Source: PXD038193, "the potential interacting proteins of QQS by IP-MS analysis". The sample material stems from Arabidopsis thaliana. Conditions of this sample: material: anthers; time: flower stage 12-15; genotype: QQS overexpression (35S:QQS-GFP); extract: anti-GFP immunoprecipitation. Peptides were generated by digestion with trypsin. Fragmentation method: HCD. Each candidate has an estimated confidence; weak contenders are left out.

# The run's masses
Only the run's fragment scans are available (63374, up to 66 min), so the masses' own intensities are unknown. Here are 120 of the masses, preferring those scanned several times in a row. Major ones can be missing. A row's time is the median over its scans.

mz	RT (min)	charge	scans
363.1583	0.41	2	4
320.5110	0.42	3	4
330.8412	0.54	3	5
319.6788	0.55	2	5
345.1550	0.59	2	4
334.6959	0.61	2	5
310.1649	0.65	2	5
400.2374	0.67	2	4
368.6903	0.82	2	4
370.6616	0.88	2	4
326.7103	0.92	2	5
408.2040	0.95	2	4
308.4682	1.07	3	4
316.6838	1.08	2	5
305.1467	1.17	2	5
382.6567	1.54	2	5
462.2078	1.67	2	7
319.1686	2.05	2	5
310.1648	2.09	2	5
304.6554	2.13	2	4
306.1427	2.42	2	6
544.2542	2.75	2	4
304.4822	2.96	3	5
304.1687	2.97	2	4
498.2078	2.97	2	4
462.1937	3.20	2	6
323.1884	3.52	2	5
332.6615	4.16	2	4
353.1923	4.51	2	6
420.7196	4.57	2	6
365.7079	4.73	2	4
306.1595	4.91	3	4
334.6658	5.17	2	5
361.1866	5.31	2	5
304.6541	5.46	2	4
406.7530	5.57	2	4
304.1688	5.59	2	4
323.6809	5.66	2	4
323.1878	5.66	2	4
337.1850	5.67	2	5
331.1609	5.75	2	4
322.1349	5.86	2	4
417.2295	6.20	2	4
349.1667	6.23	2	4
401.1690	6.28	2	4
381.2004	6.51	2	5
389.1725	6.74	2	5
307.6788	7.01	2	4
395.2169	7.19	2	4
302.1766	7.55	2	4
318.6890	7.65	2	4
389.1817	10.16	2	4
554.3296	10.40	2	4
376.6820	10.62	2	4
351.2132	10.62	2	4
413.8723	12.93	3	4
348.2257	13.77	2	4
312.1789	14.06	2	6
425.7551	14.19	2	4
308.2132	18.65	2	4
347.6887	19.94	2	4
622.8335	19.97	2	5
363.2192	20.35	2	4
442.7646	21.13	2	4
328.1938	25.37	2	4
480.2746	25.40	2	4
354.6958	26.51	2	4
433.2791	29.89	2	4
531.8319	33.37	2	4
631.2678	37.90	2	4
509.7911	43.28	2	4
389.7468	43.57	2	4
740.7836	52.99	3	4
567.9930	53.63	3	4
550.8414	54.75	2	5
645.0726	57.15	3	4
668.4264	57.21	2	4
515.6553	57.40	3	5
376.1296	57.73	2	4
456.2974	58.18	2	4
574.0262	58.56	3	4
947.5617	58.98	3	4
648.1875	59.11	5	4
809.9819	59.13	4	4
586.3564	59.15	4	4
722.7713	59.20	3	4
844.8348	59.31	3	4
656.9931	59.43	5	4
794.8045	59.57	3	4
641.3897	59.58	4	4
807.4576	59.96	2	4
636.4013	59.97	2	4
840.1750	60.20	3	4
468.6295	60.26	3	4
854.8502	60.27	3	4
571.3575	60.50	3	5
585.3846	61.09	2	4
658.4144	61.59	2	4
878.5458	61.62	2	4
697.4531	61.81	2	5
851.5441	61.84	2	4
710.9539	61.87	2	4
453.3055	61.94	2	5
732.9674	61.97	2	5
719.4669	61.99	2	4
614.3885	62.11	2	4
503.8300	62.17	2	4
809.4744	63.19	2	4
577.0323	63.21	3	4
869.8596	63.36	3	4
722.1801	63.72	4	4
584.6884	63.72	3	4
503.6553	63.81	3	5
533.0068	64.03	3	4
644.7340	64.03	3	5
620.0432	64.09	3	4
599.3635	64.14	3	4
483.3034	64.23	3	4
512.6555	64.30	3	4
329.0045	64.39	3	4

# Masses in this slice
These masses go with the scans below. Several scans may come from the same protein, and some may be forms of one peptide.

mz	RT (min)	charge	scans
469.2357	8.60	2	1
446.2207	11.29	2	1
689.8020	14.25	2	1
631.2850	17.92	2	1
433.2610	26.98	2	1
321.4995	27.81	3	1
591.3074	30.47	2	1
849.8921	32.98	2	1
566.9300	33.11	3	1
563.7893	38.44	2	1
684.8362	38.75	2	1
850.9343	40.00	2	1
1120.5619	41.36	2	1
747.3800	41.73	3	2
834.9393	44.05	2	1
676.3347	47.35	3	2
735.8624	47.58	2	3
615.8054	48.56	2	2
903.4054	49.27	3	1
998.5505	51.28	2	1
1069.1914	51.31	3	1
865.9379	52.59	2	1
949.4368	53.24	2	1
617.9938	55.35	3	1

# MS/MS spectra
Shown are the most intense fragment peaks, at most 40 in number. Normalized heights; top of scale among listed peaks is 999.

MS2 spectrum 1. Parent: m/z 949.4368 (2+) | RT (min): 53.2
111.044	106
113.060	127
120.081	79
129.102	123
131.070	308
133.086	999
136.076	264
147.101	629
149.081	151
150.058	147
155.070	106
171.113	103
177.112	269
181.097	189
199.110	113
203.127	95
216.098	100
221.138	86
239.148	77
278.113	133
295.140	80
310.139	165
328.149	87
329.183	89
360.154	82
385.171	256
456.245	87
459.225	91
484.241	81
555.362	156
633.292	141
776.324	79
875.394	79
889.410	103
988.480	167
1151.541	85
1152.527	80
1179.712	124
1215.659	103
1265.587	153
Marked peaks:
| m/z | ion |
|---|---|
| 120.081 | immonium F |
| 136.076 | immonium Y |
| 150.058 | y1 |
| 633.292 | y6 |
| 889.410 | b8 |
| 988.480 | b9 |
| 1151.541 | b10 |
| 1265.587 | b11 |
Peptide call: IPDFVEGMVYNPTEGVM 0.90
Protein: Delta(24)-sterol reductase (DIM, Q39085)

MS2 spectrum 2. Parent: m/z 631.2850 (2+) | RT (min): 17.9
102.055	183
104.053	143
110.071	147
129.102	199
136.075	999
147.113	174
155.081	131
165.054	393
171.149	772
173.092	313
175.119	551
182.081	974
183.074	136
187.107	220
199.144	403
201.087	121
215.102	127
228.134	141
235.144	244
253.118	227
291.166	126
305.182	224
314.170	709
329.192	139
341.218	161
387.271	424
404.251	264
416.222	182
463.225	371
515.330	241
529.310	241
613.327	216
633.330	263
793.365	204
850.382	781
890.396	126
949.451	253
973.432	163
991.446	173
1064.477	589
Marked peaks:
| m/z | ion |
|---|---|
| 102.055 | a1 |
| 110.071 | immonium H |
| 136.075 | immonium Y |
| 173.092 | a2 |
| 182.081 | y1 |
| 183.074 | b2-18 |
| 201.087 | b2 |
| 253.118 | y2 |
| 890.396 | b8-18 |
| 991.446 | b9-18 |
Peptide call: EAEQAHLETAY 0.60
Protein: Delta(24)-sterol reductase (DIM, Q39085), if the peptide is right

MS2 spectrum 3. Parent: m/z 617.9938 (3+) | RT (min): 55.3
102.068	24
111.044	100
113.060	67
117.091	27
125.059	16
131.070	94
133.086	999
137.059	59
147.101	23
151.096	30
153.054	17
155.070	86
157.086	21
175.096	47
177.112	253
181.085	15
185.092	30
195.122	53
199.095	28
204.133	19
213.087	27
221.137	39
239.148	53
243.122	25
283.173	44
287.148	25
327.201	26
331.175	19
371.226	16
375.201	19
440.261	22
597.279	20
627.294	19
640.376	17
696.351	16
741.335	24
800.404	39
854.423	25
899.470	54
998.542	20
Marked peaks:
| m/z | ion |
|---|---|
| 185.092 | a2 |
| 204.133 | y2 |
| 213.087 | b2 |
| 440.261 | y4 |
| 627.294 | b6 |
| 640.376 | y6 |
| 741.335 | b7 |
| 800.404 | y7 |
| 854.423 | b8 |
| 899.470 | y8 |
| 998.542 | y9 |
Peptide call: DPETLANLVVC(cam)SLHVGK 0.90
Protein: Coatomer subunit epsilon-1 (At1g30630, Q9SA78) (or a close relative)

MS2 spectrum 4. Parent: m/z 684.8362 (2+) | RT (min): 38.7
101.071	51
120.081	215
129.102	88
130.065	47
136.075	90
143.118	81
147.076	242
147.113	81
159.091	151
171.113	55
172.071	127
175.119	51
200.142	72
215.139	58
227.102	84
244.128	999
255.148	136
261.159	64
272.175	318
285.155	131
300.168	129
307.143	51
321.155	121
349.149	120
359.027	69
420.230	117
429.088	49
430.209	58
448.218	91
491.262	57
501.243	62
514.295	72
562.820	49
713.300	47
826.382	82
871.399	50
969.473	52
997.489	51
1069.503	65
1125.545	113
Marked peaks:
| m/z | ion |
|---|---|
| 101.071 | immonium Q |
| 120.081 | immonium F |
| 147.076 | y1 |
| 159.091 | immonium W |
| 227.102 | y2-17 |
| 244.128 | y2 |
| 272.175 | a2 |
| 300.168 | b2 |
| 430.209 | int. GFQP |
| 501.243 | y4-18 |
| 997.489 | b8 |
| 1069.503 | y9 |
| 1125.545 | b9 |
Peptide call: WLIENHGFQPQ 0.55
Protein: Delta(24)-sterol reductase (DIM, Q39085), if the peptide is right

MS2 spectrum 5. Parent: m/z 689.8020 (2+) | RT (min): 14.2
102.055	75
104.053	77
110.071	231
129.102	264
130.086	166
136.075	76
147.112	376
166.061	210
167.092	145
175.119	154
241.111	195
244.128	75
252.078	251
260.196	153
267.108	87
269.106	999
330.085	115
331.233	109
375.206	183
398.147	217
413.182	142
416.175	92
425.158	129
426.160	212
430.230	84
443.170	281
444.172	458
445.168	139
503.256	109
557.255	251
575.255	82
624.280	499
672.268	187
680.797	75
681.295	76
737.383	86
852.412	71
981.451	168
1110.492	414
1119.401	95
Marked peaks:
| m/z | ion |
|---|---|
| 102.055 | immonium E |
| 104.053 | immonium M |
| 110.071 | immonium H |
| 129.102 | y1-18 |
| 130.086 | y1-17 |
| 136.075 | immonium Y |
| 147.112 | y1 |
| 241.111 | a2 |
| 260.196 | y2 |
| 267.108 | int. HE |
| 269.106 | b2 |
| 331.233 | y3 |
| 398.147 | b3 |
| 624.280 | y10^2+ |
| 680.797 | prec-18^2+ |
| 681.295 | prec-18^2+ 13C |
| 737.383 | y6 |
| 852.412 | y7 |
| 981.451 | y8 |
| 1110.492 | y9 |
| 1119.401 | b9 |
Peptide call: MHEEDYNEALK 0.99
Protein: Coatomer subunit epsilon-1 (At1g30630, Q9SA78)

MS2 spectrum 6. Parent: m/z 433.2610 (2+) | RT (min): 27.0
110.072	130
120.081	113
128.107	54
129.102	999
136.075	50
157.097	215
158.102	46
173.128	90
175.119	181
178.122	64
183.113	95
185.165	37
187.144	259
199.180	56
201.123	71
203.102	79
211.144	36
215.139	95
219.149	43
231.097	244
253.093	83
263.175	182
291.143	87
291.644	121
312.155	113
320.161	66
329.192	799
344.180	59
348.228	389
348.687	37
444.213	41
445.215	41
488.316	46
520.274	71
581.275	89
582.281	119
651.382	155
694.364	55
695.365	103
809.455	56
Marked peaks:
| m/z | ion |
|---|---|
| 136.075 | immonium Y |
| 175.119 | y1 |
| 187.144 | a2 |
| 215.139 | b2 |
| 488.316 | y4 |
| 651.382 | y5 |
Peptide call: TLYTVLR 0.80
Protein: Small ribosomal subunit protein uS10m (RPS10, P42797), if the peptide is right

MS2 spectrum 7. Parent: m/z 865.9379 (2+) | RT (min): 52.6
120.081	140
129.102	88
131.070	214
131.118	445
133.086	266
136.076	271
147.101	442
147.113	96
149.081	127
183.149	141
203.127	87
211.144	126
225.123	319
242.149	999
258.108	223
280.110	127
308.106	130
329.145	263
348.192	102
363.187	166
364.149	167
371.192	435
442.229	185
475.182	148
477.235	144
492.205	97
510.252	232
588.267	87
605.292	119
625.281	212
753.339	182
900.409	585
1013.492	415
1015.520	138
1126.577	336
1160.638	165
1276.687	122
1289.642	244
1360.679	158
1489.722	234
Marked peaks:
| m/z | ion |
|---|---|
| 120.081 | immonium F |
| 129.102 | y1-18 |
| 136.076 | immonium Y |
| 147.113 | y1 |
| 225.123 | b2-17 |
| 242.149 | b2 |
| 258.108 | int. QE |
| 329.145 | int. QEA |
| 348.192 | int. AYL |
| 363.187 | y3 |
| 364.149 | int. EAY |
| 371.192 | b3 |
| 442.229 | b4 |
| 477.235 | int. EAYL |
| 492.205 | int. QEAY |
| 510.252 | y4 |
| 588.267 | b5-17 |
| 605.292 | b5 |
| 625.281 | y5 |
| 753.339 | y6 |
| 900.409 | y7 |
| 1013.492 | y8 |
| 1126.577 | y9 |
| 1289.642 | y10 |
| 1360.679 | y11 |
| 1489.722 | y12 |
Peptide call: IQEAYLIFQDFSEK 0.99
Protein: Coatomer subunit epsilon-1 (At1g30630, Q9SA78)

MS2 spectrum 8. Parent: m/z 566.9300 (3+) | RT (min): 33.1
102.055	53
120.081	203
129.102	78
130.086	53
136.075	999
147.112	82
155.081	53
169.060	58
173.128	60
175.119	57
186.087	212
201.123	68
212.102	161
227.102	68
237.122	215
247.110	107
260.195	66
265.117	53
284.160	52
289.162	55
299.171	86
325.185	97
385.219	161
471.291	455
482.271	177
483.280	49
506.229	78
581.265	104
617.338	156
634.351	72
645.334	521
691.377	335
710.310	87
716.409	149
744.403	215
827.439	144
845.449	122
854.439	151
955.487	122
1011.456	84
Marked peaks:
| m/z | ion |
|---|---|
| 102.055 | immonium E |
| 120.081 | immonium F |
| 136.075 | immonium Y |
| 169.060 | b2-17 |
| 175.119 | y1 |
| 186.087 | b2 |
| 289.162 | y2 |
| 299.171 | b3 |
| 506.229 | y8^2+ |
| 581.265 | y4 |
| 710.310 | y5 |
| 1011.456 | y8 |
Peptide call: GQIYPEPGFEYENR 0.99
Protein: Delta(24)-sterol reductase (DIM, Q39085)
Likely interfering peptide: RVEPYVTYGYPNLK, charge 3, m/z 566.97; its peaks: y1 147.112, y2 260.195, b3 385.219, y4 471.291, b4 482.271, y5 634.351, b5 645.334, y6 691.377, b6 744.403, b7 845.449, y7 854.439, y8 955.487

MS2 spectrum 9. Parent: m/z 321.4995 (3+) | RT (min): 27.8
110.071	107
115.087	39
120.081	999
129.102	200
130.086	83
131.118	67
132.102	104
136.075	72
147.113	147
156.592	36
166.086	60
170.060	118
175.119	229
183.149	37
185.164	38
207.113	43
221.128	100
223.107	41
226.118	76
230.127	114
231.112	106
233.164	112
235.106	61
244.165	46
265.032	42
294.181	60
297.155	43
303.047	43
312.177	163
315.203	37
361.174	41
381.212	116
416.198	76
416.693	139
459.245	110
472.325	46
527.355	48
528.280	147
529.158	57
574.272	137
Marked peaks:
| m/z | ion |
|---|---|
| 110.071 | immonium H |
| 120.081 | immonium F |
| 156.592 | y2^2+ |
| 175.119 | y1 |
| 230.127 | y3^2+ |
| 312.177 | y2 |
| 361.174 | y5^2+ |
| 416.198 | y6-18^2+ |
| 416.693 | y6-17^2+ |
| 459.245 | y3 |
| 574.272 | y4 |
Peptide call: LQFDFHR 0.99
Protein: Protein HLB1 (HLB1, Q9FHY8)

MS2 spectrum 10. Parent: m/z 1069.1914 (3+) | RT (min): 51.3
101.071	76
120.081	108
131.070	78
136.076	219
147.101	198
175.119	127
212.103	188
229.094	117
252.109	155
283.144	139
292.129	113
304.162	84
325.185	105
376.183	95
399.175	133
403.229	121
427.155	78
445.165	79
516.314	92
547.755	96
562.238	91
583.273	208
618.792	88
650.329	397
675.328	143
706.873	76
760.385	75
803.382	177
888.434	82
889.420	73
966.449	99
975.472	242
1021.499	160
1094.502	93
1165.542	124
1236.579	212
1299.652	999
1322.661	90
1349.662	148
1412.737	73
Marked peaks:
| m/z | ion |
|---|---|
| 101.071 | immonium Q |
| 120.081 | immonium F |
| 136.076 | immonium Y |
| 175.119 | y1 |
| 212.103 | int. PN |
| 229.094 | int. NN |
| 252.109 | b2 |
| 292.129 | int. YQ |
| 304.162 | y2 |
| 325.185 | int. IPN |
| 399.175 | b3 |
| 403.229 | y3 |
| 445.165 | int. NNSE |
| 516.314 | y4 |
| 547.755 | b9^2+ |
| 562.238 | b4 |
| 583.273 | b10^2+ |
| 618.792 | b11^2+ |
| 650.329 | y11^2+ |
| 675.328 | b5 |
| 706.873 | y12^2+ |
| 760.385 | y6 |
| 803.382 | b7 |
| 888.434 | y7 |
| 966.449 | b8 |
| 975.472 | y8 |
| 1094.502 | b9 |
| 1165.542 | b10 |
| 1236.579 | b11 |
| 1299.652 | y11 |
| 1322.661 | y24^2+ |
| 1349.662 | b12 |
| 1412.737 | y12 |
Peptide call: NHFYLGAYQAAINNSEIPNLSQEDIVER 0.99
Protein: Coatomer subunit epsilon-1 (At1g30630, Q9SA78)

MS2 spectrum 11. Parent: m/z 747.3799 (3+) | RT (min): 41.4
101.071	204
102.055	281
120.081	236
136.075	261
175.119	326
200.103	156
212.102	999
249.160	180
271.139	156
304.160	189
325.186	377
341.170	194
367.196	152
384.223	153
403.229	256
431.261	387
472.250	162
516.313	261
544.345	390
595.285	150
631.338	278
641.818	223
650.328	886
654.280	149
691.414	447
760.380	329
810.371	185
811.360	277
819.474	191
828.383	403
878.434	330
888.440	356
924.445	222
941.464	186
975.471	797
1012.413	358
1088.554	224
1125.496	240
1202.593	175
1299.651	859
Relative to scan 10, the neutral mass is about 965.43 Da lighter. Shared peaks include that scan's y2, y3, y4, y6, y7, y8, y11 and y11^2+. Shifted by that mass: that scan's b10 to 200.103 (b2 here), b11 to 271.139 (b3 here), b12 to 384.223 (b4 here).
Marked peaks:
| m/z | ion |
|---|---|
| 101.071 | a1 |
| 102.055 | immonium E |
| 175.119 | y1 |
| 200.103 | b2 |
| 212.102 | int. PN |
| 271.139 | b3 |
| 304.160 | y2 |
| 325.186 | int. IPN |
| 367.196 | b4-17 |
| 384.223 | b4 |
| 403.229 | y3 |
| 516.313 | y4 |
| 595.285 | b6-17 |
| 631.338 | y5 |
| 641.818 | y11-17^2+ |
| 650.328 | y11^2+ |
| 760.380 | y6 |
| 810.371 | b8-18 |
| 811.360 | b8-17 |
| 828.383 | b8 |
| 888.440 | y7 |
| 924.445 | b9-17 |
| 941.464 | b9 |
| 975.471 | y8 |
| 1088.554 | y9 |
| 1202.593 | y10 |
| 1299.651 | y11 |
Peptide call: QAAINNSEIPNLSQEDIVER 0.99
Protein: Coatomer subunit epsilon-1 (At1g30630, Q9SA78)

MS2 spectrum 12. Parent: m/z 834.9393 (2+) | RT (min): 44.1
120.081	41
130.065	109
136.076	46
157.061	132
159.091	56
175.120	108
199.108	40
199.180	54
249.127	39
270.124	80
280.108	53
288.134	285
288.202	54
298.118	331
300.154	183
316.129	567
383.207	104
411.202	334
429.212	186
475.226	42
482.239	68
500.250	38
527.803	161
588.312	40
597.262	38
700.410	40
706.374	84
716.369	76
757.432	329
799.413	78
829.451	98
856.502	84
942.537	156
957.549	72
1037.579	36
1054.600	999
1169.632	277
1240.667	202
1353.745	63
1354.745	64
Marked peaks:
| m/z | ion |
|---|---|
| 159.091 | immonium W |
| 175.120 | y1 |
| 199.108 | int. PT |
| 288.134 | a2 |
| 288.202 | y2 |
| 298.118 | b2-18 |
| 300.154 | int. LAD |
| 316.129 | b2 |
| 411.202 | b3-18 |
| 429.212 | b3 |
| 482.239 | b4-18 |
| 500.250 | b4 |
| 527.803 | y10^2+ |
| 597.262 | b5-18 |
| 700.410 | y6 |
| 757.432 | y7 |
| 856.502 | y8 |
| 957.549 | y9 |
| 1037.579 | y10-17 |
| 1054.600 | y10 |
| 1169.632 | y11 |
| 1240.667 | y12 |
| 1353.745 | y13 |
| 1354.745 | y13 13C |
Peptide call: EWLADPTVGNNAIIR 0.99
Protein: Coatomer subunit epsilon-1 (At1g30630, Q9SA78)

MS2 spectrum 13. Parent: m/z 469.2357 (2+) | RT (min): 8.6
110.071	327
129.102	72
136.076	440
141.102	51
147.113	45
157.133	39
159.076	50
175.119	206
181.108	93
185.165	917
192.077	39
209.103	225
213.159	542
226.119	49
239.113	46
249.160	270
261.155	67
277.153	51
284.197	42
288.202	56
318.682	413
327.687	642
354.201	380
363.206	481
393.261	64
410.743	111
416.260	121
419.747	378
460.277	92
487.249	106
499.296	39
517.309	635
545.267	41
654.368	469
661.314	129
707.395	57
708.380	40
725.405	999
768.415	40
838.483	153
Marked peaks:
| m/z | ion |
|---|---|
| 129.102 | y1-18 |
| 136.076 | immonium Y |
| 147.113 | y1 |
| 249.160 | a2 |
| 261.155 | y2 |
| 277.153 | b2 |
| 487.249 | y4 |
| 661.314 | y6 |
Peptide call: YLSSPENK 0.65
Protein: Coatomer subunit epsilon-1 (At1g30630, Q9SA78), if the peptide is right

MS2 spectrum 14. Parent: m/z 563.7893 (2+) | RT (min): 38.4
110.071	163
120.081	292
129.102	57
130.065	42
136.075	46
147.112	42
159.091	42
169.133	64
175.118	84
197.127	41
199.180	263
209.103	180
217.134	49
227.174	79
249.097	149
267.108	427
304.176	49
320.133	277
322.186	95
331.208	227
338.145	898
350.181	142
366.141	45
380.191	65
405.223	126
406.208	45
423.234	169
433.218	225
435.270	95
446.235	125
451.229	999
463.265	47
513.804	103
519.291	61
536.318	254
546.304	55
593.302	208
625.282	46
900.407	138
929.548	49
Marked peaks:
| m/z | ion |
|---|---|
| 120.081 | immonium F |
| 129.102 | y1-18 |
| 147.112 | y1 |
| 199.180 | a2 |
| 227.174 | b2 |
| 625.282 | y5 |
| 900.407 | y7 |
Peptide call: LIFQDFSEK 0.40
Protein: Coatomer subunit epsilon-1 (At1g30630, Q9SA78), if the peptide is right

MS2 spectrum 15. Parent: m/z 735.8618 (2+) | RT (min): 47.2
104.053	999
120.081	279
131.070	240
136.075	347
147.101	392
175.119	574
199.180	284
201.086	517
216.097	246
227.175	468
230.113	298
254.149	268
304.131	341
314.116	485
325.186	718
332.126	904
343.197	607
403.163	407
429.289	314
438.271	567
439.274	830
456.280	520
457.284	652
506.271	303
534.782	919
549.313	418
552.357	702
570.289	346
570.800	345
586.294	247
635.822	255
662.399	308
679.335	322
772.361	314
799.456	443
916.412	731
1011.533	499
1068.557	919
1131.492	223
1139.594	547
Marked peaks:
| m/z | ion |
|---|---|
| 104.053 | immonium M |
| 120.081 | immonium F |
| 175.119 | y1 |
| 201.086 | b2 |
| 304.131 | a3 |
| 314.116 | b3-18 |
| 332.126 | b3 |
| 403.163 | b4 |
| 506.271 | y8^2+ |
| 534.782 | y9^2+ |
| 549.313 | y4 |
| 635.822 | y11^2+ |
| 662.399 | y5 |
| 679.335 | y12^2+ |
| 799.456 | y6 |
| 1011.533 | y8 |
| 1068.557 | y9 |
| 1139.594 | y10 |
Peptide call: (ac)-ASMAGPDHLFNLR 0.99
Protein: Coatomer subunit epsilon-1 (At1g30630, Q9SA78)

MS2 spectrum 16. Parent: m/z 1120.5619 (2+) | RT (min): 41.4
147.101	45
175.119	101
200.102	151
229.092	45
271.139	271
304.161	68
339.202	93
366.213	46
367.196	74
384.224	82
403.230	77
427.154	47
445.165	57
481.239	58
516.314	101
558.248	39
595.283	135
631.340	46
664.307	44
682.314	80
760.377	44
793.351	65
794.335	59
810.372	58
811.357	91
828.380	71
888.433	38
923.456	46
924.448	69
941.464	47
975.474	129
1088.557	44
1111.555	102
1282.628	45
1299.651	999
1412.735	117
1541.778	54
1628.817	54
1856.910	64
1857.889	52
The same neutral mass as scan 11, in a different charge state and at about the same time. Shared peaks include scan 11's y3, y4, y5, y6, y7, y8, y9 and y11.
Marked peaks:
| m/z | ion |
|---|---|
| 175.119 | y1 |
| 200.102 | b2 |
| 229.092 | int. NN |
| 271.139 | b3 |
| 304.161 | y2 |
| 366.213 | b4-18 |
| 367.196 | b4-17 |
| 384.224 | b4 |
| 403.230 | y3 |
| 445.165 | int. NNSE |
| 481.239 | b5-17 |
| 516.314 | y4 |
| 595.283 | b6-17 |
| 631.340 | y5 |
| 682.314 | b7-17 |
| 760.377 | y6 |
| 810.372 | b8-18 |
| 811.357 | b8-17 |
| 828.380 | b8 |
| 888.433 | y7 |
| 923.456 | b9-18 |
| 924.448 | b9-17 |
| 941.464 | b9 |
| 975.474 | y8 |
| 1088.557 | y9 |
| 1111.555 | prec-18^2+ |
| 1282.628 | y11-17 |
| 1299.651 | y11 |
| 1412.735 | y12 |
| 1541.778 | y13 |
| 1628.817 | y14 |
| 1856.910 | y16 |
Peptide call: QAAINNSEIPNLSQEDIVER 0.99
Protein: Coatomer subunit epsilon-1 (At1g30630, Q9SA78)

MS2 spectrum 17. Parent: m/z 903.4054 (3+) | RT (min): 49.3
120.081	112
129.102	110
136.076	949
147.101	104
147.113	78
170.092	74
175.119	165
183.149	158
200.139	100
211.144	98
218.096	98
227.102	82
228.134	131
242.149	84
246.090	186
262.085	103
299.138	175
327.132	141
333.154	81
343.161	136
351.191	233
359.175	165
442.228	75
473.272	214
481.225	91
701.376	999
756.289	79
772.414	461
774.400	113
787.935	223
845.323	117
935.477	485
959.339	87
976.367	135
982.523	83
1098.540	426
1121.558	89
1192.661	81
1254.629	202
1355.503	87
Marked peaks:
| m/z | ion |
|---|---|
| 136.076 | immonium Y |
| 175.119 | y1 |
| 299.138 | int. YY-28 |
| 327.132 | int. YY |
| 351.191 | y6^2+ |
| 701.376 | y6 |
| 772.414 | y7 |
| 845.323 | b8 |
| 935.477 | y8 |
| 959.339 | b9-17 |
| 976.367 | b9 |
| 1098.540 | y9 |
| 1254.629 | y11 |
| 1355.503 | b12 |
Peptide call: QGDTEDAQMYTDVGVYYAPGC(cam)VLR 0.90
Protein: Delta(24)-sterol reductase (DIM, Q39085)

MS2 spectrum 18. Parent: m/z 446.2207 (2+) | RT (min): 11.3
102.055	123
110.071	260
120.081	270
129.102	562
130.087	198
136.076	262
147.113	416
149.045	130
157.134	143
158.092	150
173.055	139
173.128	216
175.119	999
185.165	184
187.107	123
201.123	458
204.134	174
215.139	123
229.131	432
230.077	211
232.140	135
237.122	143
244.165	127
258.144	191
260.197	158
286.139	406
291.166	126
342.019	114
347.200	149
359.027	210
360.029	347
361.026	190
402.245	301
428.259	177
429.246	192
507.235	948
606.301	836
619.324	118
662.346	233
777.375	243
Marked peaks:
| m/z | ion |
|---|---|
| 158.092 | y1-17 |
| 173.055 | b2 |
| 175.119 | y1 |
| 229.131 | y2-17 |
| 258.144 | a3 |
| 286.139 | b3 |
| 347.200 | y3 |
| 507.235 | y4 |
| 606.301 | y5 |
Peptide call: DGLVC(cam)TAR 0.98
Protein: Delta(24)-sterol reductase (DIM, Q39085)

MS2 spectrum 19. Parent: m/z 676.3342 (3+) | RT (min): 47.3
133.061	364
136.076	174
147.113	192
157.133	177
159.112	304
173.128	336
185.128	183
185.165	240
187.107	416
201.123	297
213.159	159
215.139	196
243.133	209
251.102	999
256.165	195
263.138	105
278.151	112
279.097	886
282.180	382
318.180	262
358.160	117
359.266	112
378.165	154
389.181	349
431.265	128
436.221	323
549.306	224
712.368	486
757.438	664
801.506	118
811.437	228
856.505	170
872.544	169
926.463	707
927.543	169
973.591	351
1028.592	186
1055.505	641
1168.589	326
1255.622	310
Marked peaks: nothing assigned
Peptide call: no peptide assigned

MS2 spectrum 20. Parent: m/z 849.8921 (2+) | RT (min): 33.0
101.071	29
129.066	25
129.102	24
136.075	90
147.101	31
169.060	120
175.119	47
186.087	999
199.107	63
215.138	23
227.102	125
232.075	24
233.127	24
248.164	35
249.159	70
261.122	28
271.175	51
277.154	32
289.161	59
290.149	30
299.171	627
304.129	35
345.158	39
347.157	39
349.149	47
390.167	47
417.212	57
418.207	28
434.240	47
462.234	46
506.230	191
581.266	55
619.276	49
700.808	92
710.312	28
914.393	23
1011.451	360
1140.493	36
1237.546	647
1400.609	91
The same neutral mass as scan 8, at another charge and at about the same time. Shared peaks include scan 8's b2, b3, y1, y2, y4, y5, y8 and y8^2+.
Marked peaks:
| m/z | ion |
|---|---|
| 101.071 | immonium Q |
| 136.075 | immonium Y |
| 169.060 | b2-17 |
| 175.119 | y1 |
| 186.087 | b2 |
| 199.107 | int. PE-28 |
| 227.102 | int. PE |
| 233.127 | int. YP-28 |
| 249.159 | int. IY-28 |
| 261.122 | int. YP |
| 271.175 | a3 |
| 277.154 | int. IY |
| 289.161 | y2 |
| 299.171 | b3 |
| 390.167 | int. YPE |
| 418.207 | y3 |
| 434.240 | a4 |
| 462.234 | b4 |
| 506.230 | y8^2+ |
| 581.266 | y4 |
| 619.276 | y10^2+ |
| 700.808 | y11^2+ |
| 710.312 | y5 |
| 914.393 | y7 |
| 1011.451 | y8 |
| 1140.493 | y9 |
| 1237.546 | y10 |
| 1400.609 | y11 |
Peptide call: GQIYPEPGFEYENR 0.99
Protein: Delta(24)-sterol reductase (DIM, Q39085)

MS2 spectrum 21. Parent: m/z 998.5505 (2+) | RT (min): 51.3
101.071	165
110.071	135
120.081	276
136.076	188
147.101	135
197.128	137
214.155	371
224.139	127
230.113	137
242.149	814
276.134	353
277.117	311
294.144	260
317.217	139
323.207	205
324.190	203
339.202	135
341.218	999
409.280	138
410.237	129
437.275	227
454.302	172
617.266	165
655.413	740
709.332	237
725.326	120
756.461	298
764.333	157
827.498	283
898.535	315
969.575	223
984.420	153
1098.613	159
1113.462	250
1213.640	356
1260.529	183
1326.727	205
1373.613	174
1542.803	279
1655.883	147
Marked peaks:
| m/z | ion |
|---|---|
| 101.071 | a1 |
| 214.155 | a2 |
| 224.139 | b2-18 |
| 242.149 | b2 |
| 317.217 | y3 |
| 323.207 | b3-18 |
| 324.190 | b3-17 |
| 339.202 | int. PLQ |
| 341.218 | b3 |
| 410.237 | int. PLQA |
| 437.275 | b4-17 |
| 454.302 | b4 |
| 655.413 | y6 |
| 756.461 | y7 |
| 827.498 | y8 |
| 898.535 | y9 |
| 969.575 | y10 |
| 1098.613 | y11 |
| 1213.640 | y12 |
| 1326.727 | y13 |
| 1542.803 | y15 |
| 1655.883 | y16 |
Peptide call: QLVISEIDEAAATPLQAVK 0.99
Protein: Coatomer subunit epsilon-1 (At1g30630, Q9SA78)

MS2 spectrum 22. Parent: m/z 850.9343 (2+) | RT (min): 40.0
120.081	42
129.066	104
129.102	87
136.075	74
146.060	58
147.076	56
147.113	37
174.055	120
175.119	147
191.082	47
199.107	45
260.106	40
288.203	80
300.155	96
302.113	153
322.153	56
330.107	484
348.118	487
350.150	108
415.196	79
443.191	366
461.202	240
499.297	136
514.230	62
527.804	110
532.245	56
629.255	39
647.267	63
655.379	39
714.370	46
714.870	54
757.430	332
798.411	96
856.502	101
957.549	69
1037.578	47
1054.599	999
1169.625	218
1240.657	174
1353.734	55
Compared with scan 12, this peptide measures about 31.99 Da heavier. Shared peaks include that scan's y2, y7, y8, y9, y10, y10^2+, y11 and y12. Moved by the same mass: scan 12's b2 to 348.118, b3 to 461.202, b4 to 532.245.
Marked peaks:
| m/z | ion |
|---|---|
| 175.119 | y1 |
| 199.107 | int. PT |
| 288.203 | y2 |
| 300.155 | int. LAD |
| 330.107 | b2-18 |
| 348.118 | b2 |
| 443.191 | b3-18 |
| 461.202 | b3 |
| 514.230 | b4-18 |
| 527.804 | y10^2+ |
| 532.245 | b4 |
| 629.255 | b5-18 |
| 647.267 | b5 |
| 757.430 | y7 |
| 856.502 | y8 |
| 957.549 | y9 |
| 1037.578 | y10-17 |
| 1054.599 | y10 |
| 1169.625 | y11 |
| 1240.657 | y12 |
Peptide call: EW(diox)LADPTVGNNAIIR 0.90
Protein: Coatomer subunit epsilon-1 (At1g30630, Q9SA78)

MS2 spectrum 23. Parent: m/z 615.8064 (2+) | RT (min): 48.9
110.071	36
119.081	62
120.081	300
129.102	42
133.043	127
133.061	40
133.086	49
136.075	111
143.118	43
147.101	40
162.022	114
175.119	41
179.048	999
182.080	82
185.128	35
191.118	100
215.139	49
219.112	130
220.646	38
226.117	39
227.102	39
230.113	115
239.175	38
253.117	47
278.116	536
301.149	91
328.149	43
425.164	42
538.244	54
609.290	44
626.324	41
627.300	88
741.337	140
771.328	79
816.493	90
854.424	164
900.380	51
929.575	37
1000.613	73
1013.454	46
Relative to scan 3, this peptide measures about 621.36 Da lighter. Shared peaks include that scan's b6, b7 and b8. Moved by the same mass: that scan's y7 to 179.048 (y1 here), y8 to 278.116 (y2 here).
Marked peaks:
| m/z | ion |
|---|---|
| 133.043 | immonium C(cam) |
| 179.048 | y1 |
| 185.128 | int. LA |
| 215.139 | int. TL |
| 227.102 | int. PE |
| 278.116 | y2 |
| 328.149 | int. PET |
| 425.164 | b4-18 |
| 538.244 | b5-18 |
| 609.290 | b6-18 |
| 627.300 | b6 |
| 741.337 | b7 |
| 854.424 | b8 |
Peptide call: DPETLANLVVC(cam) 0.99
Protein: Coatomer subunit epsilon-1 (At1g30630, Q9SA78) (or a close relative)

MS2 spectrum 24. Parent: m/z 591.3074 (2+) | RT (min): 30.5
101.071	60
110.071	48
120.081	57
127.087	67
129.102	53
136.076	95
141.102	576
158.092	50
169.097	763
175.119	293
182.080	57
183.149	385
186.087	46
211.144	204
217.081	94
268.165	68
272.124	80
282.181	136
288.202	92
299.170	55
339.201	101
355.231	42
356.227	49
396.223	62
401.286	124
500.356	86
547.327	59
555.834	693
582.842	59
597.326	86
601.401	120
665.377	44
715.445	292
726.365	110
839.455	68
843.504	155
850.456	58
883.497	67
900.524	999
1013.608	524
Marked peaks:
| m/z | ion |
|---|---|
| 110.071 | immonium H |
| 129.102 | a2 |
| 158.092 | y1-17 |
| 175.119 | y1 |
| 272.124 | b3 |
| 597.326 | y4 |
| 726.365 | y5 |
| 839.455 | y6 |
Peptide call: VGDALEWVHR 0.90
Protein: Delta(24)-sterol reductase (DIM, Q39085)
Likely interfering peptide: APLGQNTVLLR, charge 2, m/z 591.35; its peaks: b2 169.097, b3 282.181, y2 288.202, b4 339.201, y3 401.286, y4 500.356, y5 601.401, y6 715.445, y7 843.504, y8 900.524, y9 1013.608

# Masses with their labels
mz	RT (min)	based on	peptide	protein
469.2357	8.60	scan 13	YLSSPENK (uncertain)	At1g30630, if the peptide is right
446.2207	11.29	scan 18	DGLVC(cam)TAR	DIM
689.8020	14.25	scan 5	MHEEDYNEALK	At1g30630
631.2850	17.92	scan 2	EAEQAHLETAY (uncertain)	DIM, if the peptide is right
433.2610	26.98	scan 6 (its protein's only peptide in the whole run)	TLYTVLR (uncertain)	RPS10, if the peptide is right (rests on one peptide)
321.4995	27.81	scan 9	LQFDFHR	HLB1
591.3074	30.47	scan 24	VGDALEWVHR	DIM
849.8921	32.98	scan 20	GQIYPEPGFEYENR	DIM
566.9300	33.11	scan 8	GQIYPEPGFEYENR	DIM
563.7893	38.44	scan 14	LIFQDFSEK (only a guess)	At1g30630, if the peptide is right
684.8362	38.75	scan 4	WLIENHGFQPQ (uncertain)	DIM, if the peptide is right
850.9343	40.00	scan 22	EW(diox)LADPTVGNNAIIR	At1g30630
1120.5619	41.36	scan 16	QAAINNSEIPNLSQEDIVER	At1g30630
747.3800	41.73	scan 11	QAAINNSEIPNLSQEDIVER	At1g30630
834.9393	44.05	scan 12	EWLADPTVGNNAIIR	At1g30630
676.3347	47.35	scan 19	unlabelled	-
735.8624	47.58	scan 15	(ac)-ASMAGPDHLFNLR	At1g30630
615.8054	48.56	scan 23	DPETLANLVVC(cam)	At1g30630 (or a close relative)
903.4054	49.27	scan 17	QGDTEDAQMYTDVGVYYAPGC(cam)VLR	DIM
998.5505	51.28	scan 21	QLVISEIDEAAATPLQAVK	At1g30630
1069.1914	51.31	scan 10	NHFYLGAYQAAINNSEIPNLSQEDIVER	At1g30630
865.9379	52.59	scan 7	IQEAYLIFQDFSEK	At1g30630
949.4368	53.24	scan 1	IPDFVEGMVYNPTEGVM	DIM
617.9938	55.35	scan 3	DPETLANLVVC(cam)SLHVGK	At1g30630 (or a close relative)

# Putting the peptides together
- Scans 1, 8, 17, 18, 20 and 24: 5 peptides of Delta(24)-sterol reductase (DIM, Q39085). These scans cover residues 82-89, 268-284, 402-411 and 432-469 of its 561 residues. Scans 2 and 4 may belong here too.
- Scans 3, 5, 7, 10, 11, 12, 15, 16, 21, 22 and 23: 9 peptides of Coatomer subunit epsilon-1 (At1g30630, Q9SA78). These scans cover residues 2-42, 57-75, 96-110, 118-128, 188-201 and 239-255 of its 292 residues. 2 of the peptides could also come from a close relative. Scans 13 and 14 may belong here too.